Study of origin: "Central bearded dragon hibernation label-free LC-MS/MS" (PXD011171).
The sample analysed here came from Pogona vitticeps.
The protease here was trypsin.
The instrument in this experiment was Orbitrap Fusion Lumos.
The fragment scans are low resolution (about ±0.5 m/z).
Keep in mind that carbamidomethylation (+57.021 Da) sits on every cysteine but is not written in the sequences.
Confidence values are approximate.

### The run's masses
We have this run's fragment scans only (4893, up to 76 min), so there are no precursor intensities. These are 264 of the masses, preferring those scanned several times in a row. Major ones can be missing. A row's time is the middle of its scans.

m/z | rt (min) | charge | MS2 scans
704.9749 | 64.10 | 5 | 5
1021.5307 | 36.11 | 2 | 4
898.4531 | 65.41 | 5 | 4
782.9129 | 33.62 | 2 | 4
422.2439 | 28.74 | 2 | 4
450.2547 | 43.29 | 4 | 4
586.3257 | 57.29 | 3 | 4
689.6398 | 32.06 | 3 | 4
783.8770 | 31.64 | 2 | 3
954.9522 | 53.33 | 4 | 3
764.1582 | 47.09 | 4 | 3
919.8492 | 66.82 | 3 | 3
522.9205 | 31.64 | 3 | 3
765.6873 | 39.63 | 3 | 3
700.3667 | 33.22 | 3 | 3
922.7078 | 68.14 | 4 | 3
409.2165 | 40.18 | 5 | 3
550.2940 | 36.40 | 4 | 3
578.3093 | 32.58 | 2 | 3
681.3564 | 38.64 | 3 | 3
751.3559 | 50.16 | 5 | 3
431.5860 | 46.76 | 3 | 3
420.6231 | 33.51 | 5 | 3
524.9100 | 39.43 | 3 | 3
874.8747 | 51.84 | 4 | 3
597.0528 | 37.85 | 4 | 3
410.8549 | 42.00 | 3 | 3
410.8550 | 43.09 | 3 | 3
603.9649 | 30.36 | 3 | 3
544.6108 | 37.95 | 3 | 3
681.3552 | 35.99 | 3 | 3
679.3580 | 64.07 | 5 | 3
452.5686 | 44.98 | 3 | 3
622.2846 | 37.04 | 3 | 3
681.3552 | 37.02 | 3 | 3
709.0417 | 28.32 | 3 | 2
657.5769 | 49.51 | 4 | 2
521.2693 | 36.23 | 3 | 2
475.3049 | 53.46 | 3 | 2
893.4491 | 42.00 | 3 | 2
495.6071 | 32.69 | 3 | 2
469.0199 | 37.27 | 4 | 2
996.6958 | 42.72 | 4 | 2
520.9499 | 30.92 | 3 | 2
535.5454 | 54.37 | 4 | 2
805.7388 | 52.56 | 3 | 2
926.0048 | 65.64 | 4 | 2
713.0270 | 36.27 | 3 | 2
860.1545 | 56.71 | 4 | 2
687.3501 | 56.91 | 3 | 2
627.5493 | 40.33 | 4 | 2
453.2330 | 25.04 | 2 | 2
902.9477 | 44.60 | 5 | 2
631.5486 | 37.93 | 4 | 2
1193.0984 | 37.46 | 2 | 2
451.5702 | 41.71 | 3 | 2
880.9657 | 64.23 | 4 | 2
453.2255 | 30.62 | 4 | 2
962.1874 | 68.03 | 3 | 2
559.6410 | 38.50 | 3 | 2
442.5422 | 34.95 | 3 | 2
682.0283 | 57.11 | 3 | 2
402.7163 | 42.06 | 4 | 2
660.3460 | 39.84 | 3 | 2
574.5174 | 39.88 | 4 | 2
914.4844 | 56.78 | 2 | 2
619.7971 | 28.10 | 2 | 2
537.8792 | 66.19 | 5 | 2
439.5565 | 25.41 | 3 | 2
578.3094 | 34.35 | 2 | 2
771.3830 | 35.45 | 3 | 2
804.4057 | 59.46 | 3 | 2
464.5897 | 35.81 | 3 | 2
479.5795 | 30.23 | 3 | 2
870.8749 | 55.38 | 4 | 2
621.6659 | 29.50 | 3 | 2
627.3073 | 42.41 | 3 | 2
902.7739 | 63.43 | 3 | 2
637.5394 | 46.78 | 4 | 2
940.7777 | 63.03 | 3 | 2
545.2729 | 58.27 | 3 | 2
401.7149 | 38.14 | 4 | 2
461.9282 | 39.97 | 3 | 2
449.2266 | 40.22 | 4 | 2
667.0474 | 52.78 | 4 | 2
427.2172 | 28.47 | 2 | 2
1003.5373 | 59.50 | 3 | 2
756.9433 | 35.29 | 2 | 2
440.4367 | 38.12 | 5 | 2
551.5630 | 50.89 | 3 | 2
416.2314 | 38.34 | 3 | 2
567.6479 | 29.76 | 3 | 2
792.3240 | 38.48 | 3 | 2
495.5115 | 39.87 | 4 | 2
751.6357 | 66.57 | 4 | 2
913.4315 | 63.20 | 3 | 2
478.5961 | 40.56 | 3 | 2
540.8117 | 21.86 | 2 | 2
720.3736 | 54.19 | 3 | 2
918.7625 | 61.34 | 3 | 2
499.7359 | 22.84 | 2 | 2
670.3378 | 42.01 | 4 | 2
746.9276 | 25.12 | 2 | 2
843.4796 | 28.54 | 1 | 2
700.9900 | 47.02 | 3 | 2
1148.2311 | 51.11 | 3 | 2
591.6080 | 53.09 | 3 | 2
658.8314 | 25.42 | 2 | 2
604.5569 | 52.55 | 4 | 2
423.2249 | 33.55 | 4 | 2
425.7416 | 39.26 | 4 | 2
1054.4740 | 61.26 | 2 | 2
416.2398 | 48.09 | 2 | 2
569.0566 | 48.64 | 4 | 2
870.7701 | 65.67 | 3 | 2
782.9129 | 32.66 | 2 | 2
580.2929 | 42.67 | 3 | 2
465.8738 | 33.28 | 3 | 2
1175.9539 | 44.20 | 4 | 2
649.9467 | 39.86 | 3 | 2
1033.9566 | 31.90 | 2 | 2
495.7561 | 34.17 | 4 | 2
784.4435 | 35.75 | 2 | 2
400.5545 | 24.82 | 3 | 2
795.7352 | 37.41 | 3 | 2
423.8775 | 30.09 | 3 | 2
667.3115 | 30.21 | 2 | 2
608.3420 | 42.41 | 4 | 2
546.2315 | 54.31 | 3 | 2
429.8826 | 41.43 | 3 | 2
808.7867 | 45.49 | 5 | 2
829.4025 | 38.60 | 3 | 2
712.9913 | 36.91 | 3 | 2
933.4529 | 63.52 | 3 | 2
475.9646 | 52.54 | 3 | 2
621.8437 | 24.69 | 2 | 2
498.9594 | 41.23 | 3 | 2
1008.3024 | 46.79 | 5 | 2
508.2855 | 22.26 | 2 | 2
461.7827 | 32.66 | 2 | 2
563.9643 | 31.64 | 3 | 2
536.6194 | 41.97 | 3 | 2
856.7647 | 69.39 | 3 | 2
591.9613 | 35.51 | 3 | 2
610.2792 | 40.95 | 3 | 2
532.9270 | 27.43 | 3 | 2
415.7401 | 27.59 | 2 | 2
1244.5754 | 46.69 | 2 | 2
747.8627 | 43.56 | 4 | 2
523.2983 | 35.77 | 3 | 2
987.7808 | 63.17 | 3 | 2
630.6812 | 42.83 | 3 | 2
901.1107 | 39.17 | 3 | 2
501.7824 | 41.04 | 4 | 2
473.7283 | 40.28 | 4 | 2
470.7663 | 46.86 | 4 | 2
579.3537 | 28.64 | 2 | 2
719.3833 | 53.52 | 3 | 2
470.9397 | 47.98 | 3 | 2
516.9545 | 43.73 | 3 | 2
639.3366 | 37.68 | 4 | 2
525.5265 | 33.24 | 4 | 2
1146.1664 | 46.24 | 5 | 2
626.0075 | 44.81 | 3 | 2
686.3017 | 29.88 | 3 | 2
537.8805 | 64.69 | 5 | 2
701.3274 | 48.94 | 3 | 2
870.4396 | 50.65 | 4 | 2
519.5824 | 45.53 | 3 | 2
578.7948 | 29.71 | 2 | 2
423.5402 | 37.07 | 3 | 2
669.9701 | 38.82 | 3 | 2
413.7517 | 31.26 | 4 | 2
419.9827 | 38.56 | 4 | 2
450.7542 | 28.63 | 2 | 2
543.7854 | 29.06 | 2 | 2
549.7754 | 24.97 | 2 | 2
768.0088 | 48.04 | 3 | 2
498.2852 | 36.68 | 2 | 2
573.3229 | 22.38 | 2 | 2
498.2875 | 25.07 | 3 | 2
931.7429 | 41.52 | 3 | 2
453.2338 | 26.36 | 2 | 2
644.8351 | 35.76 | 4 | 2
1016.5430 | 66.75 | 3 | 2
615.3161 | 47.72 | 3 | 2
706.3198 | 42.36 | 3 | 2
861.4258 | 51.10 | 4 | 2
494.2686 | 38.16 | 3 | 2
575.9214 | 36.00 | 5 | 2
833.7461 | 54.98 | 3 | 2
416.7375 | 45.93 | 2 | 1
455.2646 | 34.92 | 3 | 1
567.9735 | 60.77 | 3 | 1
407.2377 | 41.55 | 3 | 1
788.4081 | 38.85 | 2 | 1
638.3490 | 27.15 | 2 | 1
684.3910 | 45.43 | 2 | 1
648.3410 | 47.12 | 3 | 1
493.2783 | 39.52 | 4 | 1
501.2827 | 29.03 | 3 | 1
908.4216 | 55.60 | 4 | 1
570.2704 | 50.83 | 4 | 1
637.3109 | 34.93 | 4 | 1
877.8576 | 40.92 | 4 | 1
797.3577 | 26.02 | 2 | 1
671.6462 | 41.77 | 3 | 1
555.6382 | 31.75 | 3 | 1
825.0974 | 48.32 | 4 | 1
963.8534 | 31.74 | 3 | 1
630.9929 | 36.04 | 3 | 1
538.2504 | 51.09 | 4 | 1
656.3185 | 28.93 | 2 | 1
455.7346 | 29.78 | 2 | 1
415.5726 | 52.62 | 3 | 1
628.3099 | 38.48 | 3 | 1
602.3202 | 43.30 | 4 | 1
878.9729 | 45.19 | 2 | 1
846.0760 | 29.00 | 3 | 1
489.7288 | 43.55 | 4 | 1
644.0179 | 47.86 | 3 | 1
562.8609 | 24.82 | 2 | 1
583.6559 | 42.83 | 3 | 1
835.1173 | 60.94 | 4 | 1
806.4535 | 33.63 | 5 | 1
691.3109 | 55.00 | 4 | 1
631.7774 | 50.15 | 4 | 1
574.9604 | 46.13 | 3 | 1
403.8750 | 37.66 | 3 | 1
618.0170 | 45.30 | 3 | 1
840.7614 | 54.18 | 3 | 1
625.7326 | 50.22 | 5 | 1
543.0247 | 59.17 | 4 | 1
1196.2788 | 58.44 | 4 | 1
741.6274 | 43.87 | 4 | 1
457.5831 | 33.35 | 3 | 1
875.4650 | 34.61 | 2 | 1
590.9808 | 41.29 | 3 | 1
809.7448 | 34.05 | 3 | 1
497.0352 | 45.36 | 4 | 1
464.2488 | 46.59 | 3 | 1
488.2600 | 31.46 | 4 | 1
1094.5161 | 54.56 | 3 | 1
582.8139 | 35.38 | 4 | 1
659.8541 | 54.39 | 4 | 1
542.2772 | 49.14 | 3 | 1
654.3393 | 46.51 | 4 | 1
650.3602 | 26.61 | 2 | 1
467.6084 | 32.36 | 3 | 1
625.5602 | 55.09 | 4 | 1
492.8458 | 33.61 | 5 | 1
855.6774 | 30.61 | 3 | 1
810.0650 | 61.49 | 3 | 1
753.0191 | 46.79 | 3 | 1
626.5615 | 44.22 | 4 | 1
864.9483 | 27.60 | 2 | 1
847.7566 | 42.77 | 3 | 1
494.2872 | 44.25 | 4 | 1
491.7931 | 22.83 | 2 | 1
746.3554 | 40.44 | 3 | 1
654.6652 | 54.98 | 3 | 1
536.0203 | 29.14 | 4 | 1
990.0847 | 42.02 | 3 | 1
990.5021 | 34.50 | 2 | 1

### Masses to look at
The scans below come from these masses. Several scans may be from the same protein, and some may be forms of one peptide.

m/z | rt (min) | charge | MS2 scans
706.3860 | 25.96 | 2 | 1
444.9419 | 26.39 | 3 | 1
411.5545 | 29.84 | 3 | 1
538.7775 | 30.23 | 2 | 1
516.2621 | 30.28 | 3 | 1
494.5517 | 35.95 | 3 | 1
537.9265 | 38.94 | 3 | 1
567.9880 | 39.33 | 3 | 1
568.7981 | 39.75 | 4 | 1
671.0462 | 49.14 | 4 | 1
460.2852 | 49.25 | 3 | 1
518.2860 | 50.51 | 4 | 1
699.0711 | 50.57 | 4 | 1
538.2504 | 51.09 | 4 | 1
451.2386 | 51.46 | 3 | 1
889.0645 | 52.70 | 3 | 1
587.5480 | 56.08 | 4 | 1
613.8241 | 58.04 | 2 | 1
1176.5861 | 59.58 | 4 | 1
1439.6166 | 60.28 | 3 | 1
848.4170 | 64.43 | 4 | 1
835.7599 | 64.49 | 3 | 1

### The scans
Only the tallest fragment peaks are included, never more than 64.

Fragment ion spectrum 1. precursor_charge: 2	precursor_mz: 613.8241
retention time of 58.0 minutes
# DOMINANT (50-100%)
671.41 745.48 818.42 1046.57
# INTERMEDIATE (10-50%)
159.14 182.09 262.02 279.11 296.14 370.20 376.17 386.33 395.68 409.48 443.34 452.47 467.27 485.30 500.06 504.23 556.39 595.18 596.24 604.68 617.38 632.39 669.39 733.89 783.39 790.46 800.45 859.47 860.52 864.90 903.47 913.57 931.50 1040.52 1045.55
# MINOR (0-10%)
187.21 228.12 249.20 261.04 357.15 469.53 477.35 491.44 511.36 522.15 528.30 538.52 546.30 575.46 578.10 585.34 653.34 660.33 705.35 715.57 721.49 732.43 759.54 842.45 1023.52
Sequences that fit: {"SVKAGIDFLNY": "99%"}
Peak identities:
818.42	b8
671.41	y5 or b7
931.50	b9
296.14	y2
279.11	y2-17 or b6^2
1040.52	y9
1045.55	b10
182.09	y1
159.14	a2
556.39	b6 or y4
443.34	b5
800.45	b8-18
386.33	b4
790.46	a8
913.57	b9-18
1023.52	y9-17
653.34	b7-18 or y5-18
187.21	b2

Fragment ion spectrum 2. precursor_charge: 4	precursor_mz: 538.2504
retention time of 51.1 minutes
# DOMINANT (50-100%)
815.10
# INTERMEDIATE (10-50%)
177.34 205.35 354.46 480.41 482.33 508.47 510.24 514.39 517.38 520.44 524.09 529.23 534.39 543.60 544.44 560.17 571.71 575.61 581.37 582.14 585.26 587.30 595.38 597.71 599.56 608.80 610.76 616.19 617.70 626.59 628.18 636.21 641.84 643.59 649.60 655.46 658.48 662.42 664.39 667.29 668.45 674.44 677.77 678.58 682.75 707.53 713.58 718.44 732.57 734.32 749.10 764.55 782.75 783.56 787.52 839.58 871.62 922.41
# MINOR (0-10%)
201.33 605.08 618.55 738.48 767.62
Sequences that fit: {"GFGFITYCRPEDAKDAM(+15.99)R": "99%"}
Peak identities:
815.10	y13^2
177.34	a2
764.55	y12^2
649.60	y16^3
581.37	y14^3
871.62	y14^2
682.75	y11^2
636.21	y5
707.53	y6

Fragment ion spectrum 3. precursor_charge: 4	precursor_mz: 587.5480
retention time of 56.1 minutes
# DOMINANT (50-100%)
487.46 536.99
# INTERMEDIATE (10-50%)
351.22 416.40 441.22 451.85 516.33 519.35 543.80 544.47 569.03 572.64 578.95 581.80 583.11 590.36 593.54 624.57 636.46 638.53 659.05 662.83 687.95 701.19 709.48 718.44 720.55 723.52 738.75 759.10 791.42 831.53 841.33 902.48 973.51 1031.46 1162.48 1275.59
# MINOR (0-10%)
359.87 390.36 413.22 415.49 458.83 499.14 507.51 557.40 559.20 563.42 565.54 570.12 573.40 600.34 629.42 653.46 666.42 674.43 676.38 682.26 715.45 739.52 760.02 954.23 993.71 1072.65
Sequences that fit: {"STDHPKYSDMIVAAIQAEKSR": "99%"}
Peak identities:
536.99	y10^2
487.46	y9^2
718.44	y6
581.80	b10^2
593.54	y11^2
590.36	y5
638.53	b11^2
583.11	p-18^4
1162.48	b10
451.85	y8^2
759.10	b14^2
723.52	b13^2
516.33	b9^2
720.55	y19^3
973.51	y9
659.05	y12^2
687.95	b12^2
636.46	y17^3
831.53	y7
902.48	y8
416.40	y7^2
1031.46	b9
519.35	y4
441.22	b4
1275.59	b11
841.33	y15^2
954.23	y17^2
682.26	y18^3
359.87	y6^2
666.42	b6
629.42	b11-18^2
1072.65	y10
390.36	y3
413.22	a4
415.49	b7^2

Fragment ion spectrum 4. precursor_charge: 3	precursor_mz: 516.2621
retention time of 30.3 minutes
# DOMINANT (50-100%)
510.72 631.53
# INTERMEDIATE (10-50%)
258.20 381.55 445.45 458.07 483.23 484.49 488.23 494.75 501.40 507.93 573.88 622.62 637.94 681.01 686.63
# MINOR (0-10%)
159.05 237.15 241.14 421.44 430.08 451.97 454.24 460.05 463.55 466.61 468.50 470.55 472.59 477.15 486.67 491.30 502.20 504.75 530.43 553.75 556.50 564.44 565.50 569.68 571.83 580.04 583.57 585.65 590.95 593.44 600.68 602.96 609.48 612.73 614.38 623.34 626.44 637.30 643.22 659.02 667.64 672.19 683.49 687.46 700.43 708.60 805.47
Sequences that fit: no peptide assigned

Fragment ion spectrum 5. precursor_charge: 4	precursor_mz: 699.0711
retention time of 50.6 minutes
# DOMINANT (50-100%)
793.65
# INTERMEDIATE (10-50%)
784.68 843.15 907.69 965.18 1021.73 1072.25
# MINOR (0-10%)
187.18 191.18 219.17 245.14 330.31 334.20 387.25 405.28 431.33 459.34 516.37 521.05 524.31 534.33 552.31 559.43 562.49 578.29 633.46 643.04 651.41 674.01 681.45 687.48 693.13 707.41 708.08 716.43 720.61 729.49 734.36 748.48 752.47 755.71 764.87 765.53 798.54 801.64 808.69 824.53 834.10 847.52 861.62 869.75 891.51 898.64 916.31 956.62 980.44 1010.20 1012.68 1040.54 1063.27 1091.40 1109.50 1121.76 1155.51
Sequences that fit: {"SMEGFVTLDEVGDEEDSEHQKQRK": "99%"}
Peak identities:
793.65	y13^2
965.18	y16^2
843.15	y14^2
1072.25	y18^2
1021.73	y17^2
907.69	y15^2
784.68	y13-18^2 or y13-17^2
898.64	y15-18^2
191.18	a2
1121.76	y19^2
764.87	y12^2
1109.50	b10
1040.54	y8
824.53	y6
734.36	b7-18
219.17	b2
980.44	b9
651.41	b6
752.47	b7
552.31	b5
687.48	y5
1155.51	y9
847.52	b8-18
559.43	y4
431.33	y3
405.28	b4

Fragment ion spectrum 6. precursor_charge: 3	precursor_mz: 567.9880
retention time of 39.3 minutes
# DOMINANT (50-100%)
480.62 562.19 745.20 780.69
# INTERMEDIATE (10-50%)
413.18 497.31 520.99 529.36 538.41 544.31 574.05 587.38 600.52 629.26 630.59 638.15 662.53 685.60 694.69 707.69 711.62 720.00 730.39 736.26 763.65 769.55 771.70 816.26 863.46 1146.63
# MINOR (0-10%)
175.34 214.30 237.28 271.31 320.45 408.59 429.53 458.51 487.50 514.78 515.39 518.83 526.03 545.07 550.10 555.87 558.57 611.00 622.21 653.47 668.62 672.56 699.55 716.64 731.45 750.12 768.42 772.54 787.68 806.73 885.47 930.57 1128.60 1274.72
Sequences that fit: {"AAATLKSENSEIRLAK": "99%"}
Peak identities:
780.69	y14^2
562.19	p-18^3
745.20	y13^2
638.15	y11^2
544.31	y15^3
694.69	y12^2
520.99	y14^3
816.26	y15^2 or y7
771.70	y14-18^2
1146.63	y10
574.05	y10^2
600.52	y5
769.55	b15-18^2
497.31	y13^3
538.41	b6-18 or y15-18^3
685.60	y12-18^2
930.57	y8
1128.60	y10-18
1274.72	y11
214.30	b3

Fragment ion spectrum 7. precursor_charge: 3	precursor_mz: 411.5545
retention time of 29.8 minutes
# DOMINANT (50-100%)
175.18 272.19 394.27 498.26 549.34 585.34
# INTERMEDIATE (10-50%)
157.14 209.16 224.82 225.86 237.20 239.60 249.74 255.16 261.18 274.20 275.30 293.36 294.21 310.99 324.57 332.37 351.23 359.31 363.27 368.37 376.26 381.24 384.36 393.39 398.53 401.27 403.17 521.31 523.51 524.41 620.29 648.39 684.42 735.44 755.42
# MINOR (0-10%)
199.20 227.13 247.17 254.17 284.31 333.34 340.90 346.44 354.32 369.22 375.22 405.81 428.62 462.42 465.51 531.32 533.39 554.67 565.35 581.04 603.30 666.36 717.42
Sequences that fit: {"RHSPAVSPEPR": "99%"}
Peak identities:
549.34	b5
498.26	y4
585.34	y5
175.18	y1
272.19	y2
275.30	b5^2
249.74	y4^2
684.42	y6
648.39	b6
381.24	b3
363.27	b3-18
368.37	b7^2
255.16	y2-17
294.21	b2
401.27	y3
157.14	y1-18
735.44	b7
293.36	y5^2
755.42	y7
531.32	b5-18
717.42	b7-18
405.81	p-18^3
254.17	y2-18
284.31	y5-18^2
666.36	y6-18

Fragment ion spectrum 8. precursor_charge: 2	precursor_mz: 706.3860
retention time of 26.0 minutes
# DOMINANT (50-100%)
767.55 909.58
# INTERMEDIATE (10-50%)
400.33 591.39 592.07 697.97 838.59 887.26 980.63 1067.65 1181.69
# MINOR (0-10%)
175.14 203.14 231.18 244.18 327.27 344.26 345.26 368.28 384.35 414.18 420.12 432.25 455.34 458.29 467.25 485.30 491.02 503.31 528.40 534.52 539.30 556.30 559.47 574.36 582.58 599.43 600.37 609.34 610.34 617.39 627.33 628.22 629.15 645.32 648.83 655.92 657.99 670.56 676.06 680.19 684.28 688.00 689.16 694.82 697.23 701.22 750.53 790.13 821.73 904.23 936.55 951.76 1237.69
Sequences that fit: {"TENSAAAPAAKPKR": "99%"}
Peak identities:
767.55	y7
909.58	y9
838.59	y8
980.63	y10
1181.69	y12
591.39	y12^2
1067.65	y11
400.33	y3
627.33	b7-18
556.30	b6-18
645.32	b7
231.18	b2
485.30	b5-18
574.36	b6
528.40	y4
345.26	b3
1237.69	b13
599.43	y5
432.25	b4
384.35	y7^2
655.92	y13^2
670.56	y6
203.14	a2
175.14	y1
503.31	b5
455.34	y9^2
414.18	b4-18
750.53	y7-17
600.37	y5 isotope

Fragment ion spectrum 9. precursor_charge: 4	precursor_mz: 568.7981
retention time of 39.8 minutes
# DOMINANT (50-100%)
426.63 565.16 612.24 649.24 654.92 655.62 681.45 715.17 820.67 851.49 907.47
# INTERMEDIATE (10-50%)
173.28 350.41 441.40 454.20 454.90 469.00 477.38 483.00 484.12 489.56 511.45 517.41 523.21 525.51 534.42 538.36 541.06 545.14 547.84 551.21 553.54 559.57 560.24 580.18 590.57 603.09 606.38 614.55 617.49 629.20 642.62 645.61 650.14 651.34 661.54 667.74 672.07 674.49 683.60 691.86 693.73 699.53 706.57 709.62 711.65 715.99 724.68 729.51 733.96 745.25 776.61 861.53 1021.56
Sequences that fit: {"TVKHGAGAEISTVNPEQYSKR": "99%"}
Peak identities:
907.47	y7
654.92	y11^2
681.45	y5
851.49	b9
1021.56	y8
511.45	y8^2
651.34	b7
683.60	b14^2
711.65	y12^2
483.00	b10^2
674.49	b14-18^2
454.20	y7^2
724.68	y20^3
517.41	b11-18^2

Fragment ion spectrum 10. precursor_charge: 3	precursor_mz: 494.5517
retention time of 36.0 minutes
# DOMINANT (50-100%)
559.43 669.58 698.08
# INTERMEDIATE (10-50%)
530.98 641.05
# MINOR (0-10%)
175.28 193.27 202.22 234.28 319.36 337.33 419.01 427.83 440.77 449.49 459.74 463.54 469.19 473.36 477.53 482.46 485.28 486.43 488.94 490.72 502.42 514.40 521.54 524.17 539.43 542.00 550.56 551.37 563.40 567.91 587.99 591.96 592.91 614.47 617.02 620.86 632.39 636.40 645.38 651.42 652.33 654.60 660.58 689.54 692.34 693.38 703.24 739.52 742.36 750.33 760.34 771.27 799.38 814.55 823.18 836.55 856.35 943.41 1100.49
Sequences that fit: {"SGGYGGSRDYYGSR": "99%"}
Peak identities:
559.43	y10^2
669.58	y12^2
698.08	y13^2
641.05	y11^2
530.98	y9^2
645.38	y5
202.22	b3
482.46	y4
760.34	y6
319.36	y3
502.42	y8^2
175.28	y1

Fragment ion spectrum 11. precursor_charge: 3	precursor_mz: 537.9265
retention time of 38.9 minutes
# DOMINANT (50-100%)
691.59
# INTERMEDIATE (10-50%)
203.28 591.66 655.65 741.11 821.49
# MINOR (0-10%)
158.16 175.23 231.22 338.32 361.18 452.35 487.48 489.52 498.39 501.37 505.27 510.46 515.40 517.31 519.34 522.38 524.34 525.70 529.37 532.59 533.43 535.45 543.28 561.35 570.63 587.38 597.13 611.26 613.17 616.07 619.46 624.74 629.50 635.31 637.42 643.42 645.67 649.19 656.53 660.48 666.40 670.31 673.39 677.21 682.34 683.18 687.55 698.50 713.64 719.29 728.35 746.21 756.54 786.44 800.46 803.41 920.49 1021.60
Sequences that fit: {"MVAECTVKGVTCTR": "99%"}
Peak identities:
691.59	y12^2
741.11	y13^2
203.28	a2
591.66	y10^2
821.49	y7
655.65	y11^2
231.22	b2
920.49	y8
1021.60	y9
519.34	y4-18
175.23	y1

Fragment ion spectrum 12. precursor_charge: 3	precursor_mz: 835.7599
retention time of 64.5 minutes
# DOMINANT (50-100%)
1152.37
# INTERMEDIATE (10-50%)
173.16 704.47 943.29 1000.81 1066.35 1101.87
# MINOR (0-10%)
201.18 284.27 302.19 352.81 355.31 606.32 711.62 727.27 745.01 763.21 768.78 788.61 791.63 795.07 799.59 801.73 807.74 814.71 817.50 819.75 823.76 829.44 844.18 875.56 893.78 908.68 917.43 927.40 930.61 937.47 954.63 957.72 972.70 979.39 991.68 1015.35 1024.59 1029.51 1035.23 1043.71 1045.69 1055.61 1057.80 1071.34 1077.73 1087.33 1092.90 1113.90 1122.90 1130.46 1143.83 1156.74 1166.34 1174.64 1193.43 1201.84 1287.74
Sequences that fit: {"SSSASGPEQQMKLEDILPLAFTR": "99%"}
Peak identities:
704.47	y6
1087.33	y19^2
1043.71	y18^2
1015.35	y17^2
817.50	y7
1122.90	y20^2
1156.74	y10-18
1287.74	y11
930.61	y8
1045.69	y9
1174.64	y10

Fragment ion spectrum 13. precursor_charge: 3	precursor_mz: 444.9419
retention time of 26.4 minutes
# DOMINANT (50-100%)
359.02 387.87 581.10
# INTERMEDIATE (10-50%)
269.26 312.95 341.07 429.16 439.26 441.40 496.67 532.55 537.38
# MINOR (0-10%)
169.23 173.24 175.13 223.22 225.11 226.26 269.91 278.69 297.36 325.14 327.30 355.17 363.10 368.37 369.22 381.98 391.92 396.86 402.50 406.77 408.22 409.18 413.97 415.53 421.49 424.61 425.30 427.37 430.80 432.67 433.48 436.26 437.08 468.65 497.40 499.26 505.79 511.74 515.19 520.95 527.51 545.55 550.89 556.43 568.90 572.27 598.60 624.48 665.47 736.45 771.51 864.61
Sequences that fit: {"ATPAKKAKPAPPR": "99%"}
Peak identities:
387.87	y11^3
581.10	y11^2
341.07	b4
439.26	p-18^3
441.40	a5
537.38	y5
269.26	y5^2
532.55	y10^2
496.67	y9^2
369.22	y3
421.49	y12^3
173.24	b2
736.45	y7
864.61	y8
665.47	y6
175.13	y1

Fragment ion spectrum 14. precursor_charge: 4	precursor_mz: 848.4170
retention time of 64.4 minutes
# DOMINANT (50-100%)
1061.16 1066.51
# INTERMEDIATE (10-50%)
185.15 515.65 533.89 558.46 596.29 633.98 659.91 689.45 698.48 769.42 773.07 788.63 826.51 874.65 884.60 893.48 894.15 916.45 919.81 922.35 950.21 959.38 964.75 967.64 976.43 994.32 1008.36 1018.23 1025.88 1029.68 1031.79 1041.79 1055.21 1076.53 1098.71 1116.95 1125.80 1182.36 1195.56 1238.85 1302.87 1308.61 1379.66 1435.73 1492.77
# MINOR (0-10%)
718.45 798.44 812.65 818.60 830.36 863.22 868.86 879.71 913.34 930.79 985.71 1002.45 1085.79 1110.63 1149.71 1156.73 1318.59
Sequences that fit: {"HAAYKAGMASSENPEQLIIALEPEAASIYCR": "90%"}
Peak identities:
1066.51	y9
950.21	b18^2
893.48	b17^2
596.29	b17^3
659.91	b13^2
1195.56	y10
773.07	b15^2
558.46	b16^3
1308.61	y11
1379.66	y12
1098.71	b21^2
1492.77	y13
884.60	b17-18^2 or b9-17
769.42	y6
533.89	y9^2
698.48	y5
633.98	b18^3
1302.87	b25-18^2
1149.71	y20-18^2
1318.59	b13
830.36	b8
868.86	b25-18^3

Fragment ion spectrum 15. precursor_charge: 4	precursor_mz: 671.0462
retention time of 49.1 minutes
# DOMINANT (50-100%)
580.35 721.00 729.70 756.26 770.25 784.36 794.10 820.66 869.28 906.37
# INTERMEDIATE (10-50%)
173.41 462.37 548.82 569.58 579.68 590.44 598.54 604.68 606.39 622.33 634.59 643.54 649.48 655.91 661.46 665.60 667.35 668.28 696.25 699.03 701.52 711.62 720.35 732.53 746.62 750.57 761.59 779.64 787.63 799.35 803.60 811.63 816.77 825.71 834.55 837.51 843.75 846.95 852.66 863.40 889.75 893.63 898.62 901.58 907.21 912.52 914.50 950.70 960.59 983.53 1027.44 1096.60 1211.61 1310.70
Sequences that fit: {"SM(+15.99)EGFVTLDEVGDEEDSEHQKQR": "90%"}
Peak identities:
729.70	y12^2
843.75	y14^2
825.71	y6
816.77	y21^3
643.54	y10^2
834.55	y14-18^2
863.40	b8-18
667.35	b6
696.25	y5
699.03	b13^2
1027.44	y8
912.52	y7

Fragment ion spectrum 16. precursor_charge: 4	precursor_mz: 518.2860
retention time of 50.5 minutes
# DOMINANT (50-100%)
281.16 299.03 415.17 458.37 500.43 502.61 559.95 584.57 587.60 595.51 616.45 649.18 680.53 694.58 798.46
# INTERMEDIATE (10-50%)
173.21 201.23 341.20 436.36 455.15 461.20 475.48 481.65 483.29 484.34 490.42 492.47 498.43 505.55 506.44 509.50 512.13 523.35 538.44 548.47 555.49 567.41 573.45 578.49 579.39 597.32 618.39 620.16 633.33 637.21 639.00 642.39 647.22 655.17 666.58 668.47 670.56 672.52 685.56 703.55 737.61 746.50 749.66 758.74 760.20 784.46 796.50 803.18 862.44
Sequences that fit: {"KSELPQDVYTIKALEAHK": "99%"}
Peak identities:
587.60	y10^2
694.58	y12^2
458.37	b4
798.46	b7
173.21	b3^2
637.21	y11^2
668.47	y6
555.49	b5
758.74	y13^2
597.32	y5
642.39	b17^3 or y17-18^3
685.56	y12-18^2
737.61	b13^2
796.50	y7

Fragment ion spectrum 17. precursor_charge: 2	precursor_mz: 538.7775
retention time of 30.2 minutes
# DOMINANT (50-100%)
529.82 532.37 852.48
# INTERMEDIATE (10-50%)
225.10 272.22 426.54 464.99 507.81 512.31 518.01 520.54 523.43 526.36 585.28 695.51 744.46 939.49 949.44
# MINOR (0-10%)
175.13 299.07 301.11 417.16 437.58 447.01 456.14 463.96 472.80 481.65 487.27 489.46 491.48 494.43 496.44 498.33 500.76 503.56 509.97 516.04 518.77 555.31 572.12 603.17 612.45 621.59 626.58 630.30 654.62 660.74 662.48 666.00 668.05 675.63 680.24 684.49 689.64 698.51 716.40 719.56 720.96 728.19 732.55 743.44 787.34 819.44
Compared with scan 7, the neutral mass is about 156.10 Da lighter. The peaks in common include scan 7's y1, y2, y4, y5 and y6. Moved by the same mass: that scan's b3 to 225.10 (b2 here).
Sequences that fit: {"HSPAVSPEPR": "99%"}
Peak identities:
852.48	y8
529.82	p-18^2
225.10	b2
939.49	y9
272.22	y2
585.28	y5
684.49	y6
787.34	b8-18
175.13	y1
498.33	y4

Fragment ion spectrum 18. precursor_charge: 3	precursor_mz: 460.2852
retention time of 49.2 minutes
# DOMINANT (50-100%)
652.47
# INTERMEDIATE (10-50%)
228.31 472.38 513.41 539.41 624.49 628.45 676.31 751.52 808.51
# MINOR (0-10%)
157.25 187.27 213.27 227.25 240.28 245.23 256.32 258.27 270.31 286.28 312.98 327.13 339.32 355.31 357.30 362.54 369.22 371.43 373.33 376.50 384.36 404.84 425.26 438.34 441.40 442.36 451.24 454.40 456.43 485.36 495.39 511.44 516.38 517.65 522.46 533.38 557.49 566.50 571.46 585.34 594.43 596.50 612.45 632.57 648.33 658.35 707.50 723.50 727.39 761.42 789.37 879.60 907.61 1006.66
Sequences that fit: {"TLRPALVGVVKEP": "99%"}
Peak identities:
652.47	b6
539.41	b5
808.51	b8
628.45	y6
472.38	y4
751.52	b7
373.33	y3
632.57	b12^2
456.43	y9^2
371.43	b3
907.61	b9
404.84	b8^2
376.50	b7^2
571.46	y5
1006.66	b10
245.23	y2

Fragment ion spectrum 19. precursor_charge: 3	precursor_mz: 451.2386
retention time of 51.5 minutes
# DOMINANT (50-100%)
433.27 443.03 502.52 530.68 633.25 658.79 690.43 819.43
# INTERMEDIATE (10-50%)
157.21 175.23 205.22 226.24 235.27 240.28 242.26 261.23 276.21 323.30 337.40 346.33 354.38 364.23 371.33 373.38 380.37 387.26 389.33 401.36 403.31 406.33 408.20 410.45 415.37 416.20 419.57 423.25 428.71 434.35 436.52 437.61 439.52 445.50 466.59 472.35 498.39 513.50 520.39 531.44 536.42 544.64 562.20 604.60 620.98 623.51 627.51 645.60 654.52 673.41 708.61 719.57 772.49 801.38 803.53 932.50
Sequences that fit: {"SGFGALEGPFKNK": "99%"}
Peak identities:
690.43	y6
530.68	y10^2
819.43	y7
633.25	y5 or y12^2
502.52	y9^2
604.60	y11^2
932.50	y8
466.59	y8^2
403.31	y11^3
354.38	y10^3
410.45	y7^2
445.50	p-18^3
261.23	y2
536.42	y4
389.33	y3

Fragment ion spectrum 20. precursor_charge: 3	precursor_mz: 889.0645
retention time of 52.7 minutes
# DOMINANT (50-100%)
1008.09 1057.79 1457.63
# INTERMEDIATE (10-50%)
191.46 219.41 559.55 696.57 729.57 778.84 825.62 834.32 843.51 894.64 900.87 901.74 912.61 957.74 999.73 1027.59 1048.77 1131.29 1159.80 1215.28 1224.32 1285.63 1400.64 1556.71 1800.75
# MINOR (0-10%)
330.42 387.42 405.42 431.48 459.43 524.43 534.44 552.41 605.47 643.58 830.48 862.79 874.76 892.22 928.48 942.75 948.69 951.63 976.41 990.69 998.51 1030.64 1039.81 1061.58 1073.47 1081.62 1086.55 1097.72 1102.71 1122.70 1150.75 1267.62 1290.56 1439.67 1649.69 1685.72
Compared with scan 15, the neutral mass is about 15.98 Da lighter. Recurring here: scan 15's y5, y6, y7, y8, y10^2, y12^2 and y14^2.
Sequences that fit: {"SMEGFVTLDEVGDEEDSEHQKQR": "99%"}
Peak identities:
1008.09	y17^2
1057.79	y18^2
1457.63	y12
1159.80	y20^2
900.87	y15^2
1224.32	y21^2
957.74	y16^2
912.61	y7
843.51	y14^2
729.57	y12^2
1285.63	y10
1131.29	y19^2
1556.71	y13
1027.59	y8
778.84	y13^2
696.57	y5
1215.28	y21-18^2
1048.77	y18-18^2
1800.75	y15
1400.64	y11
825.62	y6
559.55	y4
894.64	y7-18
1150.75	y20-18^2
431.48	y3
405.42	b4
1685.72	y14
948.69	y16-18^2
643.58	y10^2
1439.67	y12-18
976.41	b18-18^2
1267.62	y10-18
892.22	y15-18^2
1081.62	a10
552.41	b5

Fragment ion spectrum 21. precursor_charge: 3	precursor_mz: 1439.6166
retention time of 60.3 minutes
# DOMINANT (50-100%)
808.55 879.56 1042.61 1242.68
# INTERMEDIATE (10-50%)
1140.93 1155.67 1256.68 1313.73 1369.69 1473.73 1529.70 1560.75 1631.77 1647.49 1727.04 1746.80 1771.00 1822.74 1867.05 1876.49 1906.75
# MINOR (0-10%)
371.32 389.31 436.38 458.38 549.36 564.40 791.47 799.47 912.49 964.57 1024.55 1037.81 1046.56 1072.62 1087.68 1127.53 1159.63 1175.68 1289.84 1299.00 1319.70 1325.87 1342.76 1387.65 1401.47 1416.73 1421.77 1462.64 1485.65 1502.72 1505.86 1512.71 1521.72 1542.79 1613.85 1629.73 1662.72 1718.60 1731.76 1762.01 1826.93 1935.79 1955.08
Sequences that fit: {"TASFCPISCPANSHYEICTTLCDASCASLYAPFQCTR": "99%"}
Peak identities:
808.55	y6
879.56	y7
1042.61	y8
1242.68	y10
1560.75	y13
1647.49	y28^2
1313.73	y11
1155.67	y9
1631.77	y14
1473.73	y12
1906.75	y16
1140.93	b20-18^2 or b20-17^2
1771.00	y30^2
1746.80	y15
1727.04	y29^2
1867.05	y32-18^2
1822.74	b16
1935.79	b17
1762.01	y30-18^2
791.47	y6-17
564.40	y4
436.38	y3
1462.64	y24^2
1542.79	y13-18
549.36	b5-18
1613.85	y14-18
1512.71	b14-18

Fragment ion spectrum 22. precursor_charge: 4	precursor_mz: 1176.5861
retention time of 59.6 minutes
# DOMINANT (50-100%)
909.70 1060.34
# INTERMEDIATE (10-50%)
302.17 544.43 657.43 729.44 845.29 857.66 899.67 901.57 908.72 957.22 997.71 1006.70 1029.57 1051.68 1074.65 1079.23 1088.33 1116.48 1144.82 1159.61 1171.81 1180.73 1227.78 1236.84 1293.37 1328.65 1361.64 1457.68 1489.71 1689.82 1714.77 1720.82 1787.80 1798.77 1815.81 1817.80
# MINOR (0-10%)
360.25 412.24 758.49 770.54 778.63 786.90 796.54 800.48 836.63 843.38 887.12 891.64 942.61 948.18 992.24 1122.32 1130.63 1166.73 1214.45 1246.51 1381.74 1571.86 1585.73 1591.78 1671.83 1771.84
Sequences that fit: no peptide assigned

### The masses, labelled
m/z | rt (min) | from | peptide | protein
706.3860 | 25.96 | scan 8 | TENSAAAPAAKPKR | H1-0
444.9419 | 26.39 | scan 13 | ATPAKKAKPAPPR | HP1BP3
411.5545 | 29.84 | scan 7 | RHSPAVSPEPR | CHAMP1
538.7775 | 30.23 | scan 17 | HSPAVSPEPR | CHAMP1
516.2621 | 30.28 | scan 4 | not assigned | -
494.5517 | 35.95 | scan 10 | SGGYGGSRDYYGSR | Cold-inducible RNA-binding protein-like (A0A6J0U042)
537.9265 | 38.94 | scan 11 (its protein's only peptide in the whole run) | MVAECTVKGVTCTR | Myelin P2 protein-like (A0A6J0TAP4) (rests on one peptide)
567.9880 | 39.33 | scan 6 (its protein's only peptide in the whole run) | AAATLKSENSEIRLAK | P4HB (rests on one peptide)
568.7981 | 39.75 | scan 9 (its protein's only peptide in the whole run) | TVKHGAGAEISTVNPEQYSKR | PIP4K2B (rests on one peptide)
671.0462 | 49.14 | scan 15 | SM(+15.99)EGFVTLDEVGDEEDSEHQKQR | MATR3
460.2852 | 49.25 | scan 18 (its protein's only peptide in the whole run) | TLRPALVGVVKEP | GRPEL1 (rests on one peptide)
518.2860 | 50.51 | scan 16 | KSELPQDVYTIKALEAHK | PPP2R5D
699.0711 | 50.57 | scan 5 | SMEGFVTLDEVGDEEDSEHQKQRK | MATR3
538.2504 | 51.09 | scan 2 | GFGFITYCRPEDAKDAM(+15.99)R | Cold-inducible RNA-binding protein-like (A0A6J0U042)
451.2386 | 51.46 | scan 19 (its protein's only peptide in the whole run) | SGFGALEGPFKNK | EPS15L1 (rests on one peptide)
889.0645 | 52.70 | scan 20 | SMEGFVTLDEVGDEEDSEHQKQR | MATR3
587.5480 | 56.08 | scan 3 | STDHPKYSDMIVAAIQAEKSR | H1-0
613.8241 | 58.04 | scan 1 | SVKAGIDFLNY | HSPA12A
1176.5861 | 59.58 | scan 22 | not assigned | -
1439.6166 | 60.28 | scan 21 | TASFCPISCPANSHYEICTTLCDASCASLYAPFQCTR | IgGFc-binding protein-like (A0A6J0VEL6)
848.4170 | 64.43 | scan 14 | HAAYKAGMASSENPEQLIIALEPEAASIYCR | HSPA12A
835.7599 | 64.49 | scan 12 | SSSASGPEQQMKLEDILPLAFTR | HP1BP3

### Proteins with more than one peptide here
- Scans 1 and 14: 2 peptides of Heat shock 70 kDa protein 12A isoform X1 (HSPA12A, A0ABM5G1R5). These scans cover residues 213-243 and 660-670 of its 670 residues.
- Scans 2 and 10: 2 peptides of Cold-inducible RNA-binding protein-like (LOC110081132, A0A6J0U042). These scans cover residues 48-65 and 115-128 of its 148 residues.
- Scans 3 and 8: 2 peptides of Histone H1.0 (H1-0, A0A6J0T411). These scans cover residues 2-15 and 22-42 of its 192 residues.
- Scans 5, 15 and 20: 2 peptides of Matrin-3 isoform X1 (MATR3, A0A6J0T8A5). These scans cover residues 719-742 of its 883 residues.
- Scans 7 and 17: 2 peptides of Chromosome alignment-maintaining phosphoprotein 1 (CHAMP1, A0A6J0STF8). These scans cover residues 318-328 of its 1064 residues.
- Scans 12 and 13: 2 peptides of Heterochromatin protein 1-binding protein 3 (HP1BP3, A0ABM5EK29). These scans cover residues 245-267 and 506-518 of its 564 residues.